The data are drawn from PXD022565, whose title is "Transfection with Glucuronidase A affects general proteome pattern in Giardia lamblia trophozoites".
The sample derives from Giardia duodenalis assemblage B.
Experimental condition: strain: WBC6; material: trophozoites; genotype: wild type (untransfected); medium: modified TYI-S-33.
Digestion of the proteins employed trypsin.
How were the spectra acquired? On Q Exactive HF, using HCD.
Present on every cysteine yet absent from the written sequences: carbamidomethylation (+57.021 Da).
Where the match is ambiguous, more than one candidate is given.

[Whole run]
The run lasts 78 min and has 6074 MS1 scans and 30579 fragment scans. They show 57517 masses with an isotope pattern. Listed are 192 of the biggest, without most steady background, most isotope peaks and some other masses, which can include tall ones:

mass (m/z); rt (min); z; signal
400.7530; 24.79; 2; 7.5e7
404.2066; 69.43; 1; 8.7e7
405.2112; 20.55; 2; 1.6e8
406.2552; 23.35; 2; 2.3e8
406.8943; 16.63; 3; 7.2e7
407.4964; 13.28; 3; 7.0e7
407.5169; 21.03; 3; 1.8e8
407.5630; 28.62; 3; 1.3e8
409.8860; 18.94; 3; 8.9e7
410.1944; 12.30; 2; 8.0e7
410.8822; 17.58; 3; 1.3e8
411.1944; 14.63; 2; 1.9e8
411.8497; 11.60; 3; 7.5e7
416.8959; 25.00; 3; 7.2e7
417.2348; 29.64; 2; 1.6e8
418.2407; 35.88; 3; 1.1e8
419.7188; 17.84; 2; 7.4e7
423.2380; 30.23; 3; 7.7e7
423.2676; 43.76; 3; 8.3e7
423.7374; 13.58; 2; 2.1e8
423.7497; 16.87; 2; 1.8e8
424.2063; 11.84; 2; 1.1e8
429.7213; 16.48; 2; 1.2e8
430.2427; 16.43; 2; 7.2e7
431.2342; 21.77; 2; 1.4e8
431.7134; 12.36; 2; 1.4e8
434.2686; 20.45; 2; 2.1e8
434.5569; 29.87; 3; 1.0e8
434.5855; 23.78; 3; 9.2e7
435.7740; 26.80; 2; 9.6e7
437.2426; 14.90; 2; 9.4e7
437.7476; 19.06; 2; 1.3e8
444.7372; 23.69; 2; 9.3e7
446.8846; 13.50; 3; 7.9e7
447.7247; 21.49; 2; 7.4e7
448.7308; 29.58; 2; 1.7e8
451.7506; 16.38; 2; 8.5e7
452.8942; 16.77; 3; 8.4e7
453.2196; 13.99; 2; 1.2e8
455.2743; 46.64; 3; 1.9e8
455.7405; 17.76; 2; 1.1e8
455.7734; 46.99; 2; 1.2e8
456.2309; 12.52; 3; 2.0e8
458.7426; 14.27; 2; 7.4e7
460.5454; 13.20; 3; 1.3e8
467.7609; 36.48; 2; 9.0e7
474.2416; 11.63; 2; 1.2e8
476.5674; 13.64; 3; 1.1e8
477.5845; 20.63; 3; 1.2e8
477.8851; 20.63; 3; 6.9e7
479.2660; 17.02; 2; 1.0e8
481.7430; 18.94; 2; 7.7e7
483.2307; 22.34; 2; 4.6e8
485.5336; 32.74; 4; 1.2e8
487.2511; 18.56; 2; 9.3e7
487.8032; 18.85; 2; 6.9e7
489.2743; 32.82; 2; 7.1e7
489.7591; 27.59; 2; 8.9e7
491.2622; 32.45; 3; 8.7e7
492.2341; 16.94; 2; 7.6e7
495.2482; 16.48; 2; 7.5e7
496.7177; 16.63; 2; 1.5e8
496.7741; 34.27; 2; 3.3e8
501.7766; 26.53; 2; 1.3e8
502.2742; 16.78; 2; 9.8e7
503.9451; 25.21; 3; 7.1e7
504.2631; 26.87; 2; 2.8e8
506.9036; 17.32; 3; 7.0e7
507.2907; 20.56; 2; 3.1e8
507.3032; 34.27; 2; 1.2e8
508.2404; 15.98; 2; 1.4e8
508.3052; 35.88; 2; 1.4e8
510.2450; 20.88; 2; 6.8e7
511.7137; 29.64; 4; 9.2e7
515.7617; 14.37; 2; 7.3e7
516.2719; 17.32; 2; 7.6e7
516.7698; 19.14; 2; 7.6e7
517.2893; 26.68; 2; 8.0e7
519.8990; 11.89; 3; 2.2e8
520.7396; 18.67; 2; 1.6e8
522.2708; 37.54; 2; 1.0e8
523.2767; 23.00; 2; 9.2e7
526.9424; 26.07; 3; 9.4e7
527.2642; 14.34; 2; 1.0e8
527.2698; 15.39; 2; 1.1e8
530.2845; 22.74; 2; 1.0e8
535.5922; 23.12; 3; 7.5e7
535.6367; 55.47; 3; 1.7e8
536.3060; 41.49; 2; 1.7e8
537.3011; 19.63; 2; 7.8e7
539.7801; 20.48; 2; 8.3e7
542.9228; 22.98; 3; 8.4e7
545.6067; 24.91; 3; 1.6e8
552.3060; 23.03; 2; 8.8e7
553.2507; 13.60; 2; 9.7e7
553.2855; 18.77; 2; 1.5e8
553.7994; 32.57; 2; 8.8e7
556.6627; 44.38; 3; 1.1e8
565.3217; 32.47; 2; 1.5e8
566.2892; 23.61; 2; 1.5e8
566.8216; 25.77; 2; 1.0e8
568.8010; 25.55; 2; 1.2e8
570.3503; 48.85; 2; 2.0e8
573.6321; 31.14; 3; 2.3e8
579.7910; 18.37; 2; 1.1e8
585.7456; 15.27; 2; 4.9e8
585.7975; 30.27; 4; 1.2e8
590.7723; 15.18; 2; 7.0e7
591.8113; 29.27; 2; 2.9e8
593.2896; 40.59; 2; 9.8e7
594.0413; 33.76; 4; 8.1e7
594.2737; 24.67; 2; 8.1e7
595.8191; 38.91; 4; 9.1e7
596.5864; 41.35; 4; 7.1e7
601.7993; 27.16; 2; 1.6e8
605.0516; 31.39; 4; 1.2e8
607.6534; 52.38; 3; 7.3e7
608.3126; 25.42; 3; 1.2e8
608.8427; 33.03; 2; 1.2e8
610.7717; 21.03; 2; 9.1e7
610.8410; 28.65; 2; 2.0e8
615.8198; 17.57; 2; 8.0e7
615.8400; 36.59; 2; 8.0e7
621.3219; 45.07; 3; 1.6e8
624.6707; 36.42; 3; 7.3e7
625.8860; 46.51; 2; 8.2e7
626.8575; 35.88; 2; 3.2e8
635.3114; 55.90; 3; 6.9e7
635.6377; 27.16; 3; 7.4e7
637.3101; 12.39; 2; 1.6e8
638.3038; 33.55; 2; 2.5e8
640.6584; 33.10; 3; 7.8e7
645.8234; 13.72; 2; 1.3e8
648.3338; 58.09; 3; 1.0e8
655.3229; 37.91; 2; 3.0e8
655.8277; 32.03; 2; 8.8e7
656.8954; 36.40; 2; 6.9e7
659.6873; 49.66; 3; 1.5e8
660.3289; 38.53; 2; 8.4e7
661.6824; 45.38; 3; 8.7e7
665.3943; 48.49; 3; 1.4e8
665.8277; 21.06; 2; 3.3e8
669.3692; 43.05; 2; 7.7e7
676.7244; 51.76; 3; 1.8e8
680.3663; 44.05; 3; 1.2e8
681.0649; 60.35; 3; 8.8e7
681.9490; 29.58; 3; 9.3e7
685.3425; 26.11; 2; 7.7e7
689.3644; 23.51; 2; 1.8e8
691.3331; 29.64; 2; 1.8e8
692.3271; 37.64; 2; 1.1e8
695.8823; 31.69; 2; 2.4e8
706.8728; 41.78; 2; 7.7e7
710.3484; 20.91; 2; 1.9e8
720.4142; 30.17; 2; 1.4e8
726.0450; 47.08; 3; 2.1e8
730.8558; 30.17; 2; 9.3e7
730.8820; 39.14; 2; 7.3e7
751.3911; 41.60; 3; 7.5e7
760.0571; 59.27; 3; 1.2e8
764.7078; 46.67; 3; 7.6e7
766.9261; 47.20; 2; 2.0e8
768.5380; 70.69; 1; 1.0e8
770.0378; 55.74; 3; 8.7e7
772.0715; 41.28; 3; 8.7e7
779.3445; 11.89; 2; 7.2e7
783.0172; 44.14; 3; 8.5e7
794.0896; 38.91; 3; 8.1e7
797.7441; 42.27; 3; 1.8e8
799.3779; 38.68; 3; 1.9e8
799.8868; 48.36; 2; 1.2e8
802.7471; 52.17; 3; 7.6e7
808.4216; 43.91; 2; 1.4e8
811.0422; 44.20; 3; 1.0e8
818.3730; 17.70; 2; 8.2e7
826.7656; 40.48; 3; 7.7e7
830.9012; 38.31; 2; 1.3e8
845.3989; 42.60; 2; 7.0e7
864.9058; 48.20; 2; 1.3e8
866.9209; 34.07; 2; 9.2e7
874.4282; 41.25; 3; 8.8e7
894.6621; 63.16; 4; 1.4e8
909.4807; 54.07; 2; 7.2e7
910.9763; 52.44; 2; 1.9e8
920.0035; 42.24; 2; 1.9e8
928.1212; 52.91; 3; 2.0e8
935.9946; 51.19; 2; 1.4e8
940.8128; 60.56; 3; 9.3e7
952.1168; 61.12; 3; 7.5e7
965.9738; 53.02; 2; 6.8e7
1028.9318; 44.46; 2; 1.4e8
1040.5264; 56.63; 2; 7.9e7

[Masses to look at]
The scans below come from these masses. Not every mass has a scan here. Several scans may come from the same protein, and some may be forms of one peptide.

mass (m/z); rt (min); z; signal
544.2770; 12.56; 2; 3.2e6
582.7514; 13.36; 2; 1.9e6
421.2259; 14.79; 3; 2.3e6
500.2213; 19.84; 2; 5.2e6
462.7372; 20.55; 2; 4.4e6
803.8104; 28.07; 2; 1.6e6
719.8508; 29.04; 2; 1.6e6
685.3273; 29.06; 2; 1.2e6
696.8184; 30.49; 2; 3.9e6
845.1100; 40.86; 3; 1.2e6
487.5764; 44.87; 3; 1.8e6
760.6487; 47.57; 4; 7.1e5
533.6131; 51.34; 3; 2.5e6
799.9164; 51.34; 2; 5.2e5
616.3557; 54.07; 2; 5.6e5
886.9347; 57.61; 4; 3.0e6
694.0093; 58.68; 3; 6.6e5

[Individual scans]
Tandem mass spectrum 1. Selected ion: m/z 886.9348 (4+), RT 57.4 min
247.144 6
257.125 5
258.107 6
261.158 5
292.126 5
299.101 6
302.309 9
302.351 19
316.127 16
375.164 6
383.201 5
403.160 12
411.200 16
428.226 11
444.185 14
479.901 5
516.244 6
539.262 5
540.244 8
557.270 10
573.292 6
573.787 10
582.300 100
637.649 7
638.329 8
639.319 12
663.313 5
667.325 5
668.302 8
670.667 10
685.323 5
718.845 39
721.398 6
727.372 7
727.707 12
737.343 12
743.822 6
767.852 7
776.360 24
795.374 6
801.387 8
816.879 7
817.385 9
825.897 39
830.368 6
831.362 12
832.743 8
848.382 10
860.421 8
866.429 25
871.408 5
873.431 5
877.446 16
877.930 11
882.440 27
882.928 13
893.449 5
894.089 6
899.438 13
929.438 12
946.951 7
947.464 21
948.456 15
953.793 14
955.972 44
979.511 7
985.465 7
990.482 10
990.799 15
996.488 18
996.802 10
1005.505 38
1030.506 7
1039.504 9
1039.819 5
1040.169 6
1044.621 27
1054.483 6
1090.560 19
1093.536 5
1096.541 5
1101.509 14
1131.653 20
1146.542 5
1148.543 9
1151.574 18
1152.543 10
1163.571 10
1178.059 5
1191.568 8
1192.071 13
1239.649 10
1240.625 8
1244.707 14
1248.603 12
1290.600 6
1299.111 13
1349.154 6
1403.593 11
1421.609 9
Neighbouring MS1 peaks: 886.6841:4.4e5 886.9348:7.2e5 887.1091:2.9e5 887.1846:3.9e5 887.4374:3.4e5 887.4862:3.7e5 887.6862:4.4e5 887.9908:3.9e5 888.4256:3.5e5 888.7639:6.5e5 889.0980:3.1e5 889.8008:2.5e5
Putative peptide: no peptide assigned

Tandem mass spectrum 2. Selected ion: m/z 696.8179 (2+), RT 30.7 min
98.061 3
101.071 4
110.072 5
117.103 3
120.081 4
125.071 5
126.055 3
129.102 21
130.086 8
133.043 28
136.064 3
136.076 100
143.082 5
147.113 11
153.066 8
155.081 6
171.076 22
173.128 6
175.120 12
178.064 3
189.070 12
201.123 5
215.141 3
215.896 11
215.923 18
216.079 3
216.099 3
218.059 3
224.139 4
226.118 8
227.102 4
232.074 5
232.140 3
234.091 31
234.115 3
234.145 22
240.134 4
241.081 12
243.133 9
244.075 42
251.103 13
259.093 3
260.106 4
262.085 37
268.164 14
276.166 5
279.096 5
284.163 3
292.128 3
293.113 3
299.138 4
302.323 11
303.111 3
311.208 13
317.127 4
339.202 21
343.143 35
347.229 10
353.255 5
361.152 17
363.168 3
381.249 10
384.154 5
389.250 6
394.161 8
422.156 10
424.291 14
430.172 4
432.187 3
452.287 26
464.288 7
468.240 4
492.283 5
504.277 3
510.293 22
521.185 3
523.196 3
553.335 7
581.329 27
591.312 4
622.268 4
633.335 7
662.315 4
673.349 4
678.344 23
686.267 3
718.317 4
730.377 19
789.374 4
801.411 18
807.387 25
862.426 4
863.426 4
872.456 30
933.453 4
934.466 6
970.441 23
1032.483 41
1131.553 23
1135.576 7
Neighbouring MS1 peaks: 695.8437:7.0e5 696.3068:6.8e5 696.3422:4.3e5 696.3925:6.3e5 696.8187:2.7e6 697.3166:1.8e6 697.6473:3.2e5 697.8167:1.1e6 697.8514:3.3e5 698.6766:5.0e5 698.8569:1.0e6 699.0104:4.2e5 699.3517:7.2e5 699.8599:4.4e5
Putative peptide: CTVCAAGYYLSK
Match confidence: 99%
Fragment matches: 147.11: y1, 234.15: y2, 347.23: y3, 510.29: y4, 673.35: y5, 730.38: y6, 801.41: y7, 872.46: y8, 1032.48: y9, 1131.55: y10, 262.09: b2, 361.15: b3, 521.19: b4, 129.10: y1-H2O, 130.09: y1-NH3, 492.28: y4-H2O, 244.08: b2-H2O, 343.14: b3-H2O, 133.04: a1, 234.09: a2, 143.08: internal AA, 173.13: internal TV-CO, 201.12: internal TV, 232.07: internal CA, 260.11: internal VC, 292.13: internal AGY, 303.11: internal CAA, 363.17: internal AAGY, 384.15: internal GYY, 136.08: imm Y

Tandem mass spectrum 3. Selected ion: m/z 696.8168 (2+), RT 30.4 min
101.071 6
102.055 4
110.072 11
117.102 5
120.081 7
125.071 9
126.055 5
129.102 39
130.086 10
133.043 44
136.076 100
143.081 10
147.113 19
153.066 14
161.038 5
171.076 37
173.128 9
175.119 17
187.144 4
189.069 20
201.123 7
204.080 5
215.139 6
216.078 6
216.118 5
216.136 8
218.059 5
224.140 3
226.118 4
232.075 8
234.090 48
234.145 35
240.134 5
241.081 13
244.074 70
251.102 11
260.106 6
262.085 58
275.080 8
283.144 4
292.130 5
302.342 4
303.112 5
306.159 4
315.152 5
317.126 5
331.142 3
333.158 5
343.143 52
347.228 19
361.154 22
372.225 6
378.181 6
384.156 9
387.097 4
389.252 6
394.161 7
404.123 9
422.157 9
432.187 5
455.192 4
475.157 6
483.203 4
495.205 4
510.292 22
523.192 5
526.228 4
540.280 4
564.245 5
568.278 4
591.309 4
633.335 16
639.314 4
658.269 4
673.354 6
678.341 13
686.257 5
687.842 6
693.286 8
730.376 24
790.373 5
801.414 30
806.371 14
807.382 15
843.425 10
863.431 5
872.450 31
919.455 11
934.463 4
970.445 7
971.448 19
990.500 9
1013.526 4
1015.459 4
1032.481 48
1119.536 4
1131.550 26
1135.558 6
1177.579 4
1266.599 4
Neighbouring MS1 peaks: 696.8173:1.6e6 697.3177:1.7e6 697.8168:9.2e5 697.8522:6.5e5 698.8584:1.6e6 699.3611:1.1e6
Same precursor as scan 2 and at about the same time. The peaks in common include that scan's y3, y4, y5, y6, y7, y8, y9 and y10.
Putative peptide: CTVCAAGYYLSK
Match confidence: 99%
Fragment matches: 147.11: y1, 234.15: y2, 347.23: y3, 510.29: y4, 673.35: y5, 730.38: y6, 801.41: y7, 872.45: y8, 1032.48: y9, 1131.55: y10, 262.09: b2, 361.15: b3, 129.10: y1-H2O, 130.09: y1-NH3, 216.14: y2-H2O, 1015.46: y9-NH3, 244.07: b2-H2O, 343.14: b3-H2O, 133.04: a1, 234.09: a2, 333.16: a3, 143.08: internal AA, 173.13: internal TV-CO, 201.12: internal TV, 204.08: internal CA-CO, 232.08: internal CA, 260.11: internal VC, 292.13: internal AGY, 303.11: internal CAA, 331.14: internal VCA, 384.16: internal GYY, 455.19: internal AGYY, 136.08: imm Y

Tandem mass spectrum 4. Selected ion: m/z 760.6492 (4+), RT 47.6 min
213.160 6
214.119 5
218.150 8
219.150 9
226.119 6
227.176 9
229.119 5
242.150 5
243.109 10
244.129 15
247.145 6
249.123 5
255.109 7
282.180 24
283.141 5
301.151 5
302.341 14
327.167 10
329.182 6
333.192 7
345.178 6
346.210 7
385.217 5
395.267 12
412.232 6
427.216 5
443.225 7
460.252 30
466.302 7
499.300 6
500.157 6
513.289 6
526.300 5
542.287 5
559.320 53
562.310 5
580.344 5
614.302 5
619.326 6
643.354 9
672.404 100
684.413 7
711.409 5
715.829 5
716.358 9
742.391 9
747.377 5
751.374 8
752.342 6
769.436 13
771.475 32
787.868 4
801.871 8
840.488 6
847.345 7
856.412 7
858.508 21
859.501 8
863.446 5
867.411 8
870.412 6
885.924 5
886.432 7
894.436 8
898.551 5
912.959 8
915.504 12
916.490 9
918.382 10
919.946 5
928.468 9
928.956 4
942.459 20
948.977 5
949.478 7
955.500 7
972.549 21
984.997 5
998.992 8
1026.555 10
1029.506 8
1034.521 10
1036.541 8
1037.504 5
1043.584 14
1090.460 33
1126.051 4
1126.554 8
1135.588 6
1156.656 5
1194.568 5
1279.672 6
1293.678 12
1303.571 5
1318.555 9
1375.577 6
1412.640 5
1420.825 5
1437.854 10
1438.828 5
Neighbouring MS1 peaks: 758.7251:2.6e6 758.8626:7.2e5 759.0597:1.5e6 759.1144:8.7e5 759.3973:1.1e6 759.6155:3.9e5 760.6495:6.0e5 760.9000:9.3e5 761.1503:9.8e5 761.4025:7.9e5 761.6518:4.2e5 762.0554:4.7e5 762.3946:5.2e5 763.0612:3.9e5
Putative peptide: TAATFVCHSDPMGKVPALLANSVIVNQAK
Match confidence: 99%
Fragment matches: 218.15: y2, 346.21: y3, 460.25: y4, 559.32: y5, 672.40: y6, 771.48: y7, 858.51: y8, 972.55: y9, 1043.58: y10, 1156.66: y11, 1437.85: y14, 244.13: b3, 345.18: b4, 1090.46: b10, 1318.56: b12, 1375.58: b13, 752.34: b14++, 801.87: b15++, 885.92: b17++, 942.46: b18++, 998.99: b19++, 1034.52: b20++, 329.18: y3-NH3, 443.23: y4-NH3, 542.29: y5-NH3, 840.49: y8-H2O, 1026.56: y10-NH3, 513.29: y10-H2O++, 1420.83: y14-NH3, 226.12: b3-H2O, 327.17: b4-H2O, 1126.05: b22-H2O++, 1126.55: b22-NH3++, 213.16: internal VI, 214.12: internal VN, 219.15: internal FV-CO, 227.18: internal LL, 243.11: internal NQ, 247.15: internal FV, 249.12: internal TF, 282.18: internal PAL, 283.14: internal NSV-H2O, 301.15: internal NSV, 395.27: internal PALL, 466.30: internal PALLA, 500.16: internal CHSD, 580.34: internal PALLAN, 886.43: b17++ 13C

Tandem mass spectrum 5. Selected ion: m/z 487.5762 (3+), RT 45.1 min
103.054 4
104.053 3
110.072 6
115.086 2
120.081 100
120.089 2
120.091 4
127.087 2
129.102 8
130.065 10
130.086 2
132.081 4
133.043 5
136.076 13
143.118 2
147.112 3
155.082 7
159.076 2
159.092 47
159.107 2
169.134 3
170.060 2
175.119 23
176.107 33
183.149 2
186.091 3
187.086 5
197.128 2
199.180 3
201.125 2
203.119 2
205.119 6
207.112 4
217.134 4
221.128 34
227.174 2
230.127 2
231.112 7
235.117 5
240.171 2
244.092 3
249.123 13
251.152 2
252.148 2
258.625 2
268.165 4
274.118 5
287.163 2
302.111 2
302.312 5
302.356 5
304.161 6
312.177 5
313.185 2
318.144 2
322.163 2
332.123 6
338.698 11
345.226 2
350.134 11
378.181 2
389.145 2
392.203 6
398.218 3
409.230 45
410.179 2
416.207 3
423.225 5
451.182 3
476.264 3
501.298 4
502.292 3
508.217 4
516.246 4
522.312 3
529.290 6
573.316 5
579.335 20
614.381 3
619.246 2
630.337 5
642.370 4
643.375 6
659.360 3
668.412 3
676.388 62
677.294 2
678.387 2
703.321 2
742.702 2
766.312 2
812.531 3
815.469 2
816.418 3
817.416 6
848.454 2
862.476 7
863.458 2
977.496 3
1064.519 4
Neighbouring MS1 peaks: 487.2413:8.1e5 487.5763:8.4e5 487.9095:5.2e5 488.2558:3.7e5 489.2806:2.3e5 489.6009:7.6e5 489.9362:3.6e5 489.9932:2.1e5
Putative peptide: FTFSDWPGLPHR as its M+1 isotope
Match confidence: 99%
Fragment matches: 175.12: y1, 312.18: y2, 409.23: y3, 205.12: y3++, 522.31: y4, 579.34: y5, 676.39: y6, 338.70: y6++, 977.50: y8, 1064.52: y9, 249.12: b2, 392.20: y3-NH3, 659.36: y6-NH3, 423.23: y7-NH3++, 231.11: b2-H2O, 378.18: b3-H2O, 766.31: b6-H2O, 221.13: a2, 127.09: internal PG-CO, 155.08: internal PG, 235.12: internal PH, 268.17: internal PGL, 274.12: internal DW-CO, 302.11: internal DW, 332.12: internal FSD-H2O, 350.13: internal FSD, 389.15: internal SDW, 451.18: internal TFSD, 110.07: imm H, 120.08: imm F, 159.09: imm W

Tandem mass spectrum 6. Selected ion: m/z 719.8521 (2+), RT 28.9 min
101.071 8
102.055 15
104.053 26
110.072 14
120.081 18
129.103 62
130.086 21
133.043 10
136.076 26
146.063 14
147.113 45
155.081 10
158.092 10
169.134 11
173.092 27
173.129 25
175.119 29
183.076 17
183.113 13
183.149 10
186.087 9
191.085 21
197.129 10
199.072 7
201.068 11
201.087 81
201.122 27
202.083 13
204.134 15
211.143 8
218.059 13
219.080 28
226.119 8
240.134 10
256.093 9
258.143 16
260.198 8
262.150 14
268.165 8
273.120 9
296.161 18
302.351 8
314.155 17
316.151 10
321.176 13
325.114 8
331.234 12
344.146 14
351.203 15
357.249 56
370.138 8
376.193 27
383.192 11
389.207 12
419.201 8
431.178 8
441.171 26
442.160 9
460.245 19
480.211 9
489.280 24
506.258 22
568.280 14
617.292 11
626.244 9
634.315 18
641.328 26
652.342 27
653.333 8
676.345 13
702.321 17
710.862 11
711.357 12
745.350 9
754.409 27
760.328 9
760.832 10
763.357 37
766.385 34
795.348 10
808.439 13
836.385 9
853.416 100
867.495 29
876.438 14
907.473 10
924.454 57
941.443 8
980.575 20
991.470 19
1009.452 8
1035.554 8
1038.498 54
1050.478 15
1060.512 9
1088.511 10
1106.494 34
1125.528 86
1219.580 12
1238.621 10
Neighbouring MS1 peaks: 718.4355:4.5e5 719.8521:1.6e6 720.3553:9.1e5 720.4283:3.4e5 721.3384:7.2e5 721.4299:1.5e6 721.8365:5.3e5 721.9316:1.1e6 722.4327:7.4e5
Putative peptide: EALSNASNYLNSR
Match confidence: 99%
Fragment matches: 175.12: y1, 262.15: y2, 376.19: y3, 489.28: y4, 652.34: y5, 766.39: y6, 853.42: y7, 924.45: y8, 1038.50: y9, 1125.53: y10, 1238.62: y11, 201.09: b2, 158.09: y1-NH3, 836.39: y7-NH3, 183.08: b2-H2O, 296.16: b3-H2O, 383.19: b4-H2O, 102.06: a1, 173.09: a2, 273.12: internal SNA, 136.08: imm Y

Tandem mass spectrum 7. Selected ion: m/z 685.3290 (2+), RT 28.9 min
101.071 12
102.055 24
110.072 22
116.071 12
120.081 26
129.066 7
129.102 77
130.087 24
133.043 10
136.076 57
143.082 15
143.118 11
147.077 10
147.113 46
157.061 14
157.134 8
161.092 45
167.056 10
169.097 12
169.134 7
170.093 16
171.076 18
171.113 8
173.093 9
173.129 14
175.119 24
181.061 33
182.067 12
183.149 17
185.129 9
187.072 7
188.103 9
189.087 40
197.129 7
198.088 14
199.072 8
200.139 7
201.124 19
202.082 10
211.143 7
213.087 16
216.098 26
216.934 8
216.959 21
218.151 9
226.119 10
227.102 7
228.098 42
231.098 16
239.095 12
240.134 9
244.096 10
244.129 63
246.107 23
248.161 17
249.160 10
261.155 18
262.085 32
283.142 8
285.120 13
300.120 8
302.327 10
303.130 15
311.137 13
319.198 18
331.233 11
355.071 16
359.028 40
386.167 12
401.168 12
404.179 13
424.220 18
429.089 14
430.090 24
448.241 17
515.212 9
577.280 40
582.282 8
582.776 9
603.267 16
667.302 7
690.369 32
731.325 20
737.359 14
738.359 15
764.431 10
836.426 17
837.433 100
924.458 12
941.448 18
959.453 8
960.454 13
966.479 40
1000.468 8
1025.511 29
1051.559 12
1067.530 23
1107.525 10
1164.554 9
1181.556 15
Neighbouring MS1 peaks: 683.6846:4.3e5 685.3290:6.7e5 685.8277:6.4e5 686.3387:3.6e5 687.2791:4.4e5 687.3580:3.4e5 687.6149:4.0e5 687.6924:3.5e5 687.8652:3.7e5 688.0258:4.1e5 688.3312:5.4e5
Putative peptide: TSNTEFIEEATK
Match confidence: 99%
Protein: 26S proteasome regulatory complex component (QR46_0703, A0A132NYW3)
Fragment matches: 147.11: y1, 248.16: y2, 319.20: y3, 448.24: y4, 577.28: y5, 690.37: y6, 837.43: y7, 966.48: y8, 1067.53: y9, 189.09: b2, 303.13: b3, 404.18: b4, 129.10: y1-H2O, 130.09: y1-NH3, 1164.55: y10-NH3, 582.28: y10-H2O++, 582.78: y10-NH3++, 171.08: b2-H2O, 285.12: b3-H2O, 386.17: b4-H2O, 515.21: b5-H2O, 161.09: a2, 102.06: imm E, 120.08: imm F

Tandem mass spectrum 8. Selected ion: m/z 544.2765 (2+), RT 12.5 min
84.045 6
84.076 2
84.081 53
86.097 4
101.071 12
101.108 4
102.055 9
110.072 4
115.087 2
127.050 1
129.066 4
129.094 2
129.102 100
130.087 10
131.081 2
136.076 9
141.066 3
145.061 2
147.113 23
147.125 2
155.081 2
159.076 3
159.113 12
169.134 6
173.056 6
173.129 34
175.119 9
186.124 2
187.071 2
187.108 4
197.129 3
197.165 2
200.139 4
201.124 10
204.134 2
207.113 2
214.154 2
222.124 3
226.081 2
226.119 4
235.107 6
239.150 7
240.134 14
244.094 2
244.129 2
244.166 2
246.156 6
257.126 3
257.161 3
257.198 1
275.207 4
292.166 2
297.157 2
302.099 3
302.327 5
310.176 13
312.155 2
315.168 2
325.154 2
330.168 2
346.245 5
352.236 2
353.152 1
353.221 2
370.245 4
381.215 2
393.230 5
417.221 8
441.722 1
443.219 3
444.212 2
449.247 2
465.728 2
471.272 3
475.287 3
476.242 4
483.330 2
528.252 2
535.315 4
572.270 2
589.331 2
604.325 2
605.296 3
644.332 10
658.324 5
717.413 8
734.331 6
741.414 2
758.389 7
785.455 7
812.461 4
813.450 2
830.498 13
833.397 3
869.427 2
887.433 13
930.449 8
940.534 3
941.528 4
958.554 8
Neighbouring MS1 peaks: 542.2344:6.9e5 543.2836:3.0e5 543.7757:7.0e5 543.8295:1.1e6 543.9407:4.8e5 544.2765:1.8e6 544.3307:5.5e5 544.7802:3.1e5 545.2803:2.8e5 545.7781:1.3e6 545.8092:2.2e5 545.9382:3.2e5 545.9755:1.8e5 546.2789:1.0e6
Putative peptide: TVENVQGGQR
Match confidence: 90%
Protein: Uncharacterized protein (QR46_0720, A0A132NYY9)
Fragment matches: 175.12: y1, 417.22: y4, 758.39: y7, 887.43: y8, 201.12: b2, 330.17: b3, 444.21: b4, 528.25: y5-NH3, 869.43: y8-H2O, 312.16: b3-H2O, 173.13: a2, 84.05: imm E-H2O, 101.07: imm Q, 102.06: imm E

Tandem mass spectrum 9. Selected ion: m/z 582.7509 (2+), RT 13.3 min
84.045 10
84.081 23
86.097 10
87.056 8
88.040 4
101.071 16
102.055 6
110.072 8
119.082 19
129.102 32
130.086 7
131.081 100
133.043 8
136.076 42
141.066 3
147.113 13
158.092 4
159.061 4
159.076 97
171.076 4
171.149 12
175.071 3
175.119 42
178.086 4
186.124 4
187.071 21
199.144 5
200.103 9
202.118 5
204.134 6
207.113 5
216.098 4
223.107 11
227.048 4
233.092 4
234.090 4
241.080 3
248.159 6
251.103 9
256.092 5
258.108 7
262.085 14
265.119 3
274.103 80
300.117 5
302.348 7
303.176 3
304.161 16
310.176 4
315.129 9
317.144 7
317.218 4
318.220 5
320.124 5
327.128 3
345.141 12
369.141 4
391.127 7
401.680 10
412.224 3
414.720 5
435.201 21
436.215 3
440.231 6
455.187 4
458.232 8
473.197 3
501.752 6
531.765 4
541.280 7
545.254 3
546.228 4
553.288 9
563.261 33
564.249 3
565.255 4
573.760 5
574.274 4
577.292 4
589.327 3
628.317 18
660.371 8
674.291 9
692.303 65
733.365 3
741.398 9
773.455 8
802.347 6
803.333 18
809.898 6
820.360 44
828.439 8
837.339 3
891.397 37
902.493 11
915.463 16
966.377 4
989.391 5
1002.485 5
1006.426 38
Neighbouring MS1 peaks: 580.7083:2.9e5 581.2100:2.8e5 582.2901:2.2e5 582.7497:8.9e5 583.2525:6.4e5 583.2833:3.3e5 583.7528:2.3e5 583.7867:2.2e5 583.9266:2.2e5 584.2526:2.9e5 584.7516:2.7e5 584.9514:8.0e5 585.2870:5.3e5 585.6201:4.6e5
Putative peptide: SADAQEQMER
Match confidence: 99%
Fragment matches: 175.12: y1, 304.16: y2, 435.20: y3, 563.26: y4, 692.30: y5, 820.36: y6, 891.40: y7, 1006.43: y8, 159.08: b2, 274.10: b3, 345.14: b4, 473.20: b5, 158.09: y1-NH3, 545.25: y4-H2O, 546.23: y4-NH3, 674.29: y5-H2O, 802.35: y6-H2O, 803.33: y6-NH3, 401.68: y6-H2O++, 989.39: y8-NH3, 141.07: b2-H2O, 256.09: b3-H2O, 327.13: b4-H2O, 455.19: b5-H2O, 131.08: a2, 317.14: a4, 187.07: internal AD, 200.10: internal AQ, 258.11: internal QE, 315.13: internal DAQ, 84.05: imm E-H2O, 88.04: imm D, 101.07: imm Q, 102.06: imm E

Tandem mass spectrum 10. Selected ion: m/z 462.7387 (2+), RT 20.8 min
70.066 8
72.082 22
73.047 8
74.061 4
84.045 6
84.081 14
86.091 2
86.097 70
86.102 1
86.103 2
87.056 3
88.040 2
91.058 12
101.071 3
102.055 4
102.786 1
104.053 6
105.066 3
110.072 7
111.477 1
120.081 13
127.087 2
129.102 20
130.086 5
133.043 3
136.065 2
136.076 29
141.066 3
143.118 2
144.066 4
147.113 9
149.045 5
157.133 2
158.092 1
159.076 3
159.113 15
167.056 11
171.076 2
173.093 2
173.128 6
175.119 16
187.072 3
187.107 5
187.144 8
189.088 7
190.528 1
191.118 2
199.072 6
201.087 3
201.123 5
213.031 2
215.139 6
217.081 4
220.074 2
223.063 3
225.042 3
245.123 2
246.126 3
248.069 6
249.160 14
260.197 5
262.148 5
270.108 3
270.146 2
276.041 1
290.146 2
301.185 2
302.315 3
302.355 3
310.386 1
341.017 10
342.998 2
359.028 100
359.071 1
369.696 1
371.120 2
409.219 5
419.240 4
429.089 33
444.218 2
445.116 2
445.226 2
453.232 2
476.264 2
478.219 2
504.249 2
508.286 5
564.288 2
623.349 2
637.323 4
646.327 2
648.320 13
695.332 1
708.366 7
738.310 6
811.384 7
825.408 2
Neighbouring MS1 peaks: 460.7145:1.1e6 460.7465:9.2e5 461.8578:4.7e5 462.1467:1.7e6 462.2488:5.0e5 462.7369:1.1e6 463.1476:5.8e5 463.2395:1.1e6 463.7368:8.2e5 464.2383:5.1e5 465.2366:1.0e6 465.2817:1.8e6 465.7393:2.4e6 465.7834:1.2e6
Putative peptide: IYGDSELK
Match confidence: 98%
Fragment matches: 147.11: y1, 260.20: y2, 648.32: y6, 811.38: y7, 129.10: y1-H2O, 130.09: y1-NH3, 249.16: a2, 84.05: imm E-H2O, 84.08: imm K-NH3, 86.10: imm L/I, 88.04: imm D, 102.06: imm E, 136.08: imm Y

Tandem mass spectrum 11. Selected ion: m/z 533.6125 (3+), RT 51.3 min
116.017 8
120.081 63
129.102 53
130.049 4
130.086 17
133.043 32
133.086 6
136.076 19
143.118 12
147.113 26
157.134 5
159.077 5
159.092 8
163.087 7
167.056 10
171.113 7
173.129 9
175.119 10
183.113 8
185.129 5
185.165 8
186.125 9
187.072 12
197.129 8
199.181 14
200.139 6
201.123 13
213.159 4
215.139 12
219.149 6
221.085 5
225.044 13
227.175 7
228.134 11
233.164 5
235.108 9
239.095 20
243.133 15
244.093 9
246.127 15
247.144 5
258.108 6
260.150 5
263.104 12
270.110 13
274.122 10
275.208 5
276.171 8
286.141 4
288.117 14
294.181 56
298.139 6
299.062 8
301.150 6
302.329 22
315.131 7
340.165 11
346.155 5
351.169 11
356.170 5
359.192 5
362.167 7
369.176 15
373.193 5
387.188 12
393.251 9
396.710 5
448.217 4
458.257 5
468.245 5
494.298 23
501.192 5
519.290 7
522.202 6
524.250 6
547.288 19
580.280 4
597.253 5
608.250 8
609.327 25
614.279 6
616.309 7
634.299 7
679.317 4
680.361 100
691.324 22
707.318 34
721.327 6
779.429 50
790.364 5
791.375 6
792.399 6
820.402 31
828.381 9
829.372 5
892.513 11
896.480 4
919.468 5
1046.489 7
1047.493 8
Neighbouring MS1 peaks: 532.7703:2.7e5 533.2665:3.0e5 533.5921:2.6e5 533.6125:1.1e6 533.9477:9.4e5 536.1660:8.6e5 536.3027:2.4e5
Putative peptide: GKDFVCLVADTVFK
Match confidence: 99%
Protein: Proteasome subunit beta (QR46_1419, A0A132NWV2)
Fragment matches: 147.11: y1, 294.18: y2, 393.25: y3, 197.13: y3++, 494.30: y4, 609.33: y5, 680.36: y6, 779.43: y7, 892.51: y8, 186.13: b2, 301.15: b3, 448.22: b4, 547.29: b5, 707.32: b6, 820.40: b7, 919.47: b8, 129.10: y1-H2O, 130.09: y1-NH3, 276.17: y2-H2O, 519.29: a5, 270.11: internal ADT-H2O, 286.14: internal VAD, 288.12: internal ADT, 373.19: internal VCL, 387.19: internal VADT, 522.20: internal DFVC, 120.08: imm F, 133.04: imm C(cam)

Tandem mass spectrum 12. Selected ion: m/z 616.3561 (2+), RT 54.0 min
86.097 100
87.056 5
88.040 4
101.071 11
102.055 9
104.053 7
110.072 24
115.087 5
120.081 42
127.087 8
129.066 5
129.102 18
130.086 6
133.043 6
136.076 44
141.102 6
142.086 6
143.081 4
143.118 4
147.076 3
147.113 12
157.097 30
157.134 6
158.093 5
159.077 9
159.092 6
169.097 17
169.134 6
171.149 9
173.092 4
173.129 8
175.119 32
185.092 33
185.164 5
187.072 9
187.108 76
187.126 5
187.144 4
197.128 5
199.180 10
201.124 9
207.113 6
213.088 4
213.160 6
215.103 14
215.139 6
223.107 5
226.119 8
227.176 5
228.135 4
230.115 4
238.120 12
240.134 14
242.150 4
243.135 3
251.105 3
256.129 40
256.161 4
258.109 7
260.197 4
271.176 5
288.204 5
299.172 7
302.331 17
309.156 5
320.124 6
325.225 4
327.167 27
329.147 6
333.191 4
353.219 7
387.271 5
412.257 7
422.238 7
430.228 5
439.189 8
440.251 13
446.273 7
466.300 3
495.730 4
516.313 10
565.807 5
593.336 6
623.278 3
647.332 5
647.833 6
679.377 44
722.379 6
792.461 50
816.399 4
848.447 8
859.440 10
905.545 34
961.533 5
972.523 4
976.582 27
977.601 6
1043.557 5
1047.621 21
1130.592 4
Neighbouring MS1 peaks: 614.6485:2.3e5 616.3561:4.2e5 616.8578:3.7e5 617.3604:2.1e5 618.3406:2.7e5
Putative peptide: SPAALLYEVLR
Match confidence: 99%
Protein: Uncharacterized protein (QR46_2603, A0A132NTN4)
Fragment matches: 175.12: y1, 288.20: y2, 387.27: y3, 516.31: y4, 679.38: y5, 792.46: y6, 905.55: y7, 976.58: y8, 1047.62: y9, 185.09: b2, 256.13: b3, 327.17: b4, 440.25: b5, 158.09: y1-NH3, 271.18: y2-NH3, 238.12: b3-H2O, 309.16: b4-H2O, 422.24: b5-H2O, 157.10: a2, 228.14: a3, 299.17: a4, 412.26: a5, 115.09: internal AA-CO, 141.10: internal PA-CO, 143.08: internal AA, 169.10: internal PA, 185.16: internal VL-CO, 199.18: internal LL-CO, 213.16: internal VL, 227.18: internal LL, 240.13: internal PAA, 353.22: internal PAAL, 466.30: internal PAALL, 86.10: imm L/I, 102.06: imm E, 136.08: imm Y

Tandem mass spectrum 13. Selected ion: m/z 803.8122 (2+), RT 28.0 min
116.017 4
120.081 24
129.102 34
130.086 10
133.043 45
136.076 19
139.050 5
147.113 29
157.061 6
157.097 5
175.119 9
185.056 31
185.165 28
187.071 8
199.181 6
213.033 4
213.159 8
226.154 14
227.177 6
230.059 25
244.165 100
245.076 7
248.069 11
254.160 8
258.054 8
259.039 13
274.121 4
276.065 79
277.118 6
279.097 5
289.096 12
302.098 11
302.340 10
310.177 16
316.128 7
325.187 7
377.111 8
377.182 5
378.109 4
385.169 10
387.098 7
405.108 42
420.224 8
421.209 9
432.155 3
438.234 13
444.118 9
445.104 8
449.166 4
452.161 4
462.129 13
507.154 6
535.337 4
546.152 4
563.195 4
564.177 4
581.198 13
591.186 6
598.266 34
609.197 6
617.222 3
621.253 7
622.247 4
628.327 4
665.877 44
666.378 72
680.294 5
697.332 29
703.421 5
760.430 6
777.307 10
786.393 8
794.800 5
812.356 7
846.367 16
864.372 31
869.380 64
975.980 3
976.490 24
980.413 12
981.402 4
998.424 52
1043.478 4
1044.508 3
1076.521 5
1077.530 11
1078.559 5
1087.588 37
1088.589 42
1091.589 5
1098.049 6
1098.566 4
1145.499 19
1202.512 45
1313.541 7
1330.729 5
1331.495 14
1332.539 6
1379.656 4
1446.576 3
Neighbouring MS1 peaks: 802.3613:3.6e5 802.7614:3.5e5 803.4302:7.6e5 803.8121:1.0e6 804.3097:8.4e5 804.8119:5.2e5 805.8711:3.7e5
Putative peptide: CDEGFEGDVCQYK
Match confidence: 99%
Fragment matches: 147.11: y1, 310.18: y2, 438.23: y3, 598.27: y4, 697.33: y5, 812.36: y6, 869.38: y7, 998.42: y8, 1145.50: y9, 1202.51: y10, 1446.58: y12, 276.07: b2, 405.11: b3, 462.13: b4, 609.20: b5, 129.10: y1-H2O, 130.09: y1-NH3, 420.22: y3-H2O, 421.21: y3-NH3, 980.41: y8-H2O, 981.40: y8-NH3, 1313.54: y11-H2O, 258.05: b2-H2O, 387.10: b3-H2O, 444.12: b4-H2O, 591.19: b5-H2O, 133.04: a1, 248.07: a2, 377.11: a3, 581.20: a5, 794.80: prec-H2O++, 187.07: internal EG, 245.08: internal DE, 277.12: internal FE, 289.10: internal CQ, 302.10: internal DEG, 432.16: internal GDVC, 449.17: internal DEGF, 452.16: internal CQY, 120.08: imm F, 136.08: imm Y

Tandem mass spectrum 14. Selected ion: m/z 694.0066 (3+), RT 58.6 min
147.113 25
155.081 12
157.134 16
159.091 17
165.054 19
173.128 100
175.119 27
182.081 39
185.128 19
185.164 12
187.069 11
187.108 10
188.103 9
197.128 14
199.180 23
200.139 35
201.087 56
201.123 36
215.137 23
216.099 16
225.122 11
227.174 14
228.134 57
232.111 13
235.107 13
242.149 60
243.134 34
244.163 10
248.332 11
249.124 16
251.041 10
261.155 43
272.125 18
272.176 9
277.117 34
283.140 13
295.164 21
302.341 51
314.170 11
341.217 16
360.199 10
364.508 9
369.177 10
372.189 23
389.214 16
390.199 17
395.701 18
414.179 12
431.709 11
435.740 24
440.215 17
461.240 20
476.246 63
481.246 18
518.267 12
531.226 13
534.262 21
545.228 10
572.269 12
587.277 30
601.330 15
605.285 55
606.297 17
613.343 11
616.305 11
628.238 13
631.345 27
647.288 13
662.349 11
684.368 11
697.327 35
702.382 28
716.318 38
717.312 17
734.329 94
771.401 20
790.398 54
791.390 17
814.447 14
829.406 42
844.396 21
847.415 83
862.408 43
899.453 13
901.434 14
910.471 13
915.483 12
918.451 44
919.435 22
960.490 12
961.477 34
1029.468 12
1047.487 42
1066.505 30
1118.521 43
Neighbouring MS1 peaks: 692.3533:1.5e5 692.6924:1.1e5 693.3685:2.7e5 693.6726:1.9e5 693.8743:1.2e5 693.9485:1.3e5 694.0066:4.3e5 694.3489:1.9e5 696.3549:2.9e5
Putative peptide: LQFELACVAEALEESQNK as its M+1 isotope
Match confidence: 99%
Fragment matches: 147.11: y1, 261.16: y2, 476.25: y4, 605.29: y5, 734.33: y6, 847.42: y7, 918.45: y8, 1047.49: y9, 1118.52: y10, 919.44: y16++, 242.15: b2, 389.21: b3, 518.27: b4, 631.35: b5, 702.38: b6, 862.41: b7, 961.48: b8, 587.28: y5-H2O, 716.32: y6-H2O, 717.31: y6-NH3, 829.41: y7-H2O, 901.43: y8-NH3, 225.12: b2-NH3, 372.19: b3-NH3, 684.37: b6-H2O, 844.40: b7-H2O, 157.13: internal LA-CO, 185.13: internal LA, 188.10: internal SQ-CO, 201.09: internal AE, 215.14: internal EL-CO, 216.10: internal SQ, 243.13: internal EL, 249.12: internal FE-CO, 272.13: internal AEA, 277.12: internal FE, 314.17: internal ELA, 390.20: internal FEL, 461.24: internal FELA

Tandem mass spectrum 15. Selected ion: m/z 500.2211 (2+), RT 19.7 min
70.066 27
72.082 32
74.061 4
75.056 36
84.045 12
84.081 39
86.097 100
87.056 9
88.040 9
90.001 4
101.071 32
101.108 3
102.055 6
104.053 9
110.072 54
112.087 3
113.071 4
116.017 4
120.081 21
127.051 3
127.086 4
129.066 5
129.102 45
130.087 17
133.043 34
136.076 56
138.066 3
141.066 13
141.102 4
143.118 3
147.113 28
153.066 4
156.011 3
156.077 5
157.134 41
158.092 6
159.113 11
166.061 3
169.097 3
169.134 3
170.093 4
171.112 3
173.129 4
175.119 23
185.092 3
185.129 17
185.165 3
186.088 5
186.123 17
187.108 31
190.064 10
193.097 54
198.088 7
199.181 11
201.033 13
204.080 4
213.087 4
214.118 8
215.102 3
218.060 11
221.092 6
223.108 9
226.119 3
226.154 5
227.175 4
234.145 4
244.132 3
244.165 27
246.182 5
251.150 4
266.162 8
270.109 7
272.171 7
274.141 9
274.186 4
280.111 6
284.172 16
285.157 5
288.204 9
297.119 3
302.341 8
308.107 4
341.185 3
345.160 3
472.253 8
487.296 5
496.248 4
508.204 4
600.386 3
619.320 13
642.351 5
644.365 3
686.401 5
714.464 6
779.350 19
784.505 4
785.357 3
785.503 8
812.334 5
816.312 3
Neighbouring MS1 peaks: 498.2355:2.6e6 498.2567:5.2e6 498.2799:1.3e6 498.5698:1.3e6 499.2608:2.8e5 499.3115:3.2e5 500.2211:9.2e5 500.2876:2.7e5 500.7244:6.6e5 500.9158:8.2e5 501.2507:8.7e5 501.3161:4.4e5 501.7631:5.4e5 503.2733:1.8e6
Putative peptide: GYCFNNPK
Match confidence: 99%
Fragment matches: 147.11: y1, 244.17: y2, 472.25: y4, 619.32: y5, 779.35: y6, 221.09: b2, 129.10: y1-H2O, 130.09: y1-NH3, 226.15: y2-H2O, 341.19: y3-NH3, 193.10: a2, 70.07: imm P, 84.08: imm K-NH3, 87.06: imm N, 101.11: imm K, 120.08: imm F, 133.04: imm C(cam), 136.08: imm Y

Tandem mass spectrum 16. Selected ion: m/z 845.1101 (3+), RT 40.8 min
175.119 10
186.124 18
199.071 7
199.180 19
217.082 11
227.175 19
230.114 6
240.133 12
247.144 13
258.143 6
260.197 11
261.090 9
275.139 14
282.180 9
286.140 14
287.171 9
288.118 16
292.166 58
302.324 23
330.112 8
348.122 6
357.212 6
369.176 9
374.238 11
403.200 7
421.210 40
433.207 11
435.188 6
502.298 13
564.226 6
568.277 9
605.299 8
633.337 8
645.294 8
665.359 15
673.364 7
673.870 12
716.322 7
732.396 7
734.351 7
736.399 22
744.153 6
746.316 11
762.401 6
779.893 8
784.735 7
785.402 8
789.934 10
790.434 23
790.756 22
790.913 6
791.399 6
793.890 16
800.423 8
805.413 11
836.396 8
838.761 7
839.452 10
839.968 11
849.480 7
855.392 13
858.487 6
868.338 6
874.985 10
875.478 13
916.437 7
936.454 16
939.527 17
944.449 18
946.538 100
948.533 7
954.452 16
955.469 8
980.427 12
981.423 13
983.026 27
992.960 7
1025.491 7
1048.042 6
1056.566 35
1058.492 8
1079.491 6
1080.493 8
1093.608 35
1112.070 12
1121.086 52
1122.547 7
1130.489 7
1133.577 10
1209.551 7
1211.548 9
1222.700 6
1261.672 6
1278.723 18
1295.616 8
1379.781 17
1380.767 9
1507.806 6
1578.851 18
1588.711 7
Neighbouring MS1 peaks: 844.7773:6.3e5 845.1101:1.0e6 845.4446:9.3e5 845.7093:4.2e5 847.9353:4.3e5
Putative peptide: YKEFSEAVAQTGKFPLAYQNLK as its M+1 isotope
Match confidence: 99%
Fragment matches: 260.20: y2, 374.24: y3, 502.30: y4, 665.36: y5, 736.40: y6, 849.48: y7, 946.54: y8, 1093.61: y9, 1278.72: y11, 1379.78: y12, 1507.81: y13, 1578.85: y14, 789.93: y14++, 874.99: y16++, 939.53: y17++, 983.03: y18++, 1056.57: y19++, 1121.09: y20++, 292.17: b2, 421.21: b3, 568.28: b4, 855.39: b7, 954.45: b8, 1025.49: b9, 793.89: b14++, 357.21: y3-NH3, 1261.67: y11-NH3, 1048.04: y19-NH3++, 1112.07: y20-H2O++, 275.14: b2-NH3, 403.20: b3-H2O, 936.45: b8-H2O, 838.76: prec-H2O+++, 186.12: internal GK, 199.07: internal SE-H2O, 217.08: internal SE, 230.11: internal QT, 240.13: internal KE-H2O, 258.14: internal KE, 282.18: internal PLA, 287.17: internal TGK, 288.12: internal SEA, 435.19: internal FSEA, 790.43: y14++ 13C

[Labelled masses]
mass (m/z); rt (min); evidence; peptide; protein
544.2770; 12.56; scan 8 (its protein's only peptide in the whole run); TVENVQGGQR; Uncharacterized protein (A0A132NYY9) (rests on one peptide)
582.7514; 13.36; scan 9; SADAQEQMER; -
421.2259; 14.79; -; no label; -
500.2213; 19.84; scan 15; GYCFNNPK; -
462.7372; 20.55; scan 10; IYGDSELK; -
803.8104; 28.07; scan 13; CDEGFEGDVCQYK; -
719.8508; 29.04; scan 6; EALSNASNYLNSR; -
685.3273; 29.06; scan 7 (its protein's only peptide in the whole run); TSNTEFIEEATK; 26S proteasome regulatory complex component (A0A132NYW3) (rests on one peptide)
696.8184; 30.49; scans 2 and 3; CTVCAAGYYLSK; -
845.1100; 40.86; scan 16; YKEFSEAVAQTGKFPLAYQNLK as its M+1 isotope; -
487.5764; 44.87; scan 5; FTFSDWPGLPHR as its M+1 isotope; -
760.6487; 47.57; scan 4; TAATFVCHSDPMGKVPALLANSVIVNQAK; -
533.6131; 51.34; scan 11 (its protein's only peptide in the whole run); GKDFVCLVADTVFK; Proteasome subunit beta (A0A132NWV2) (rests on one peptide)
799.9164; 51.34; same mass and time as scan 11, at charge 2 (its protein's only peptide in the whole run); GKDFVCLVADTVFK; Proteasome subunit beta (A0A132NWV2) (rests on one peptide)
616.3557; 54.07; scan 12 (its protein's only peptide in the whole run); SPAALLYEVLR; Uncharacterized protein (A0A132NTN4) (rests on one peptide)
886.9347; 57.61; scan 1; no label; -
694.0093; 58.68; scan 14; LQFELACVAEALEESQNK as its M+1 isotope; -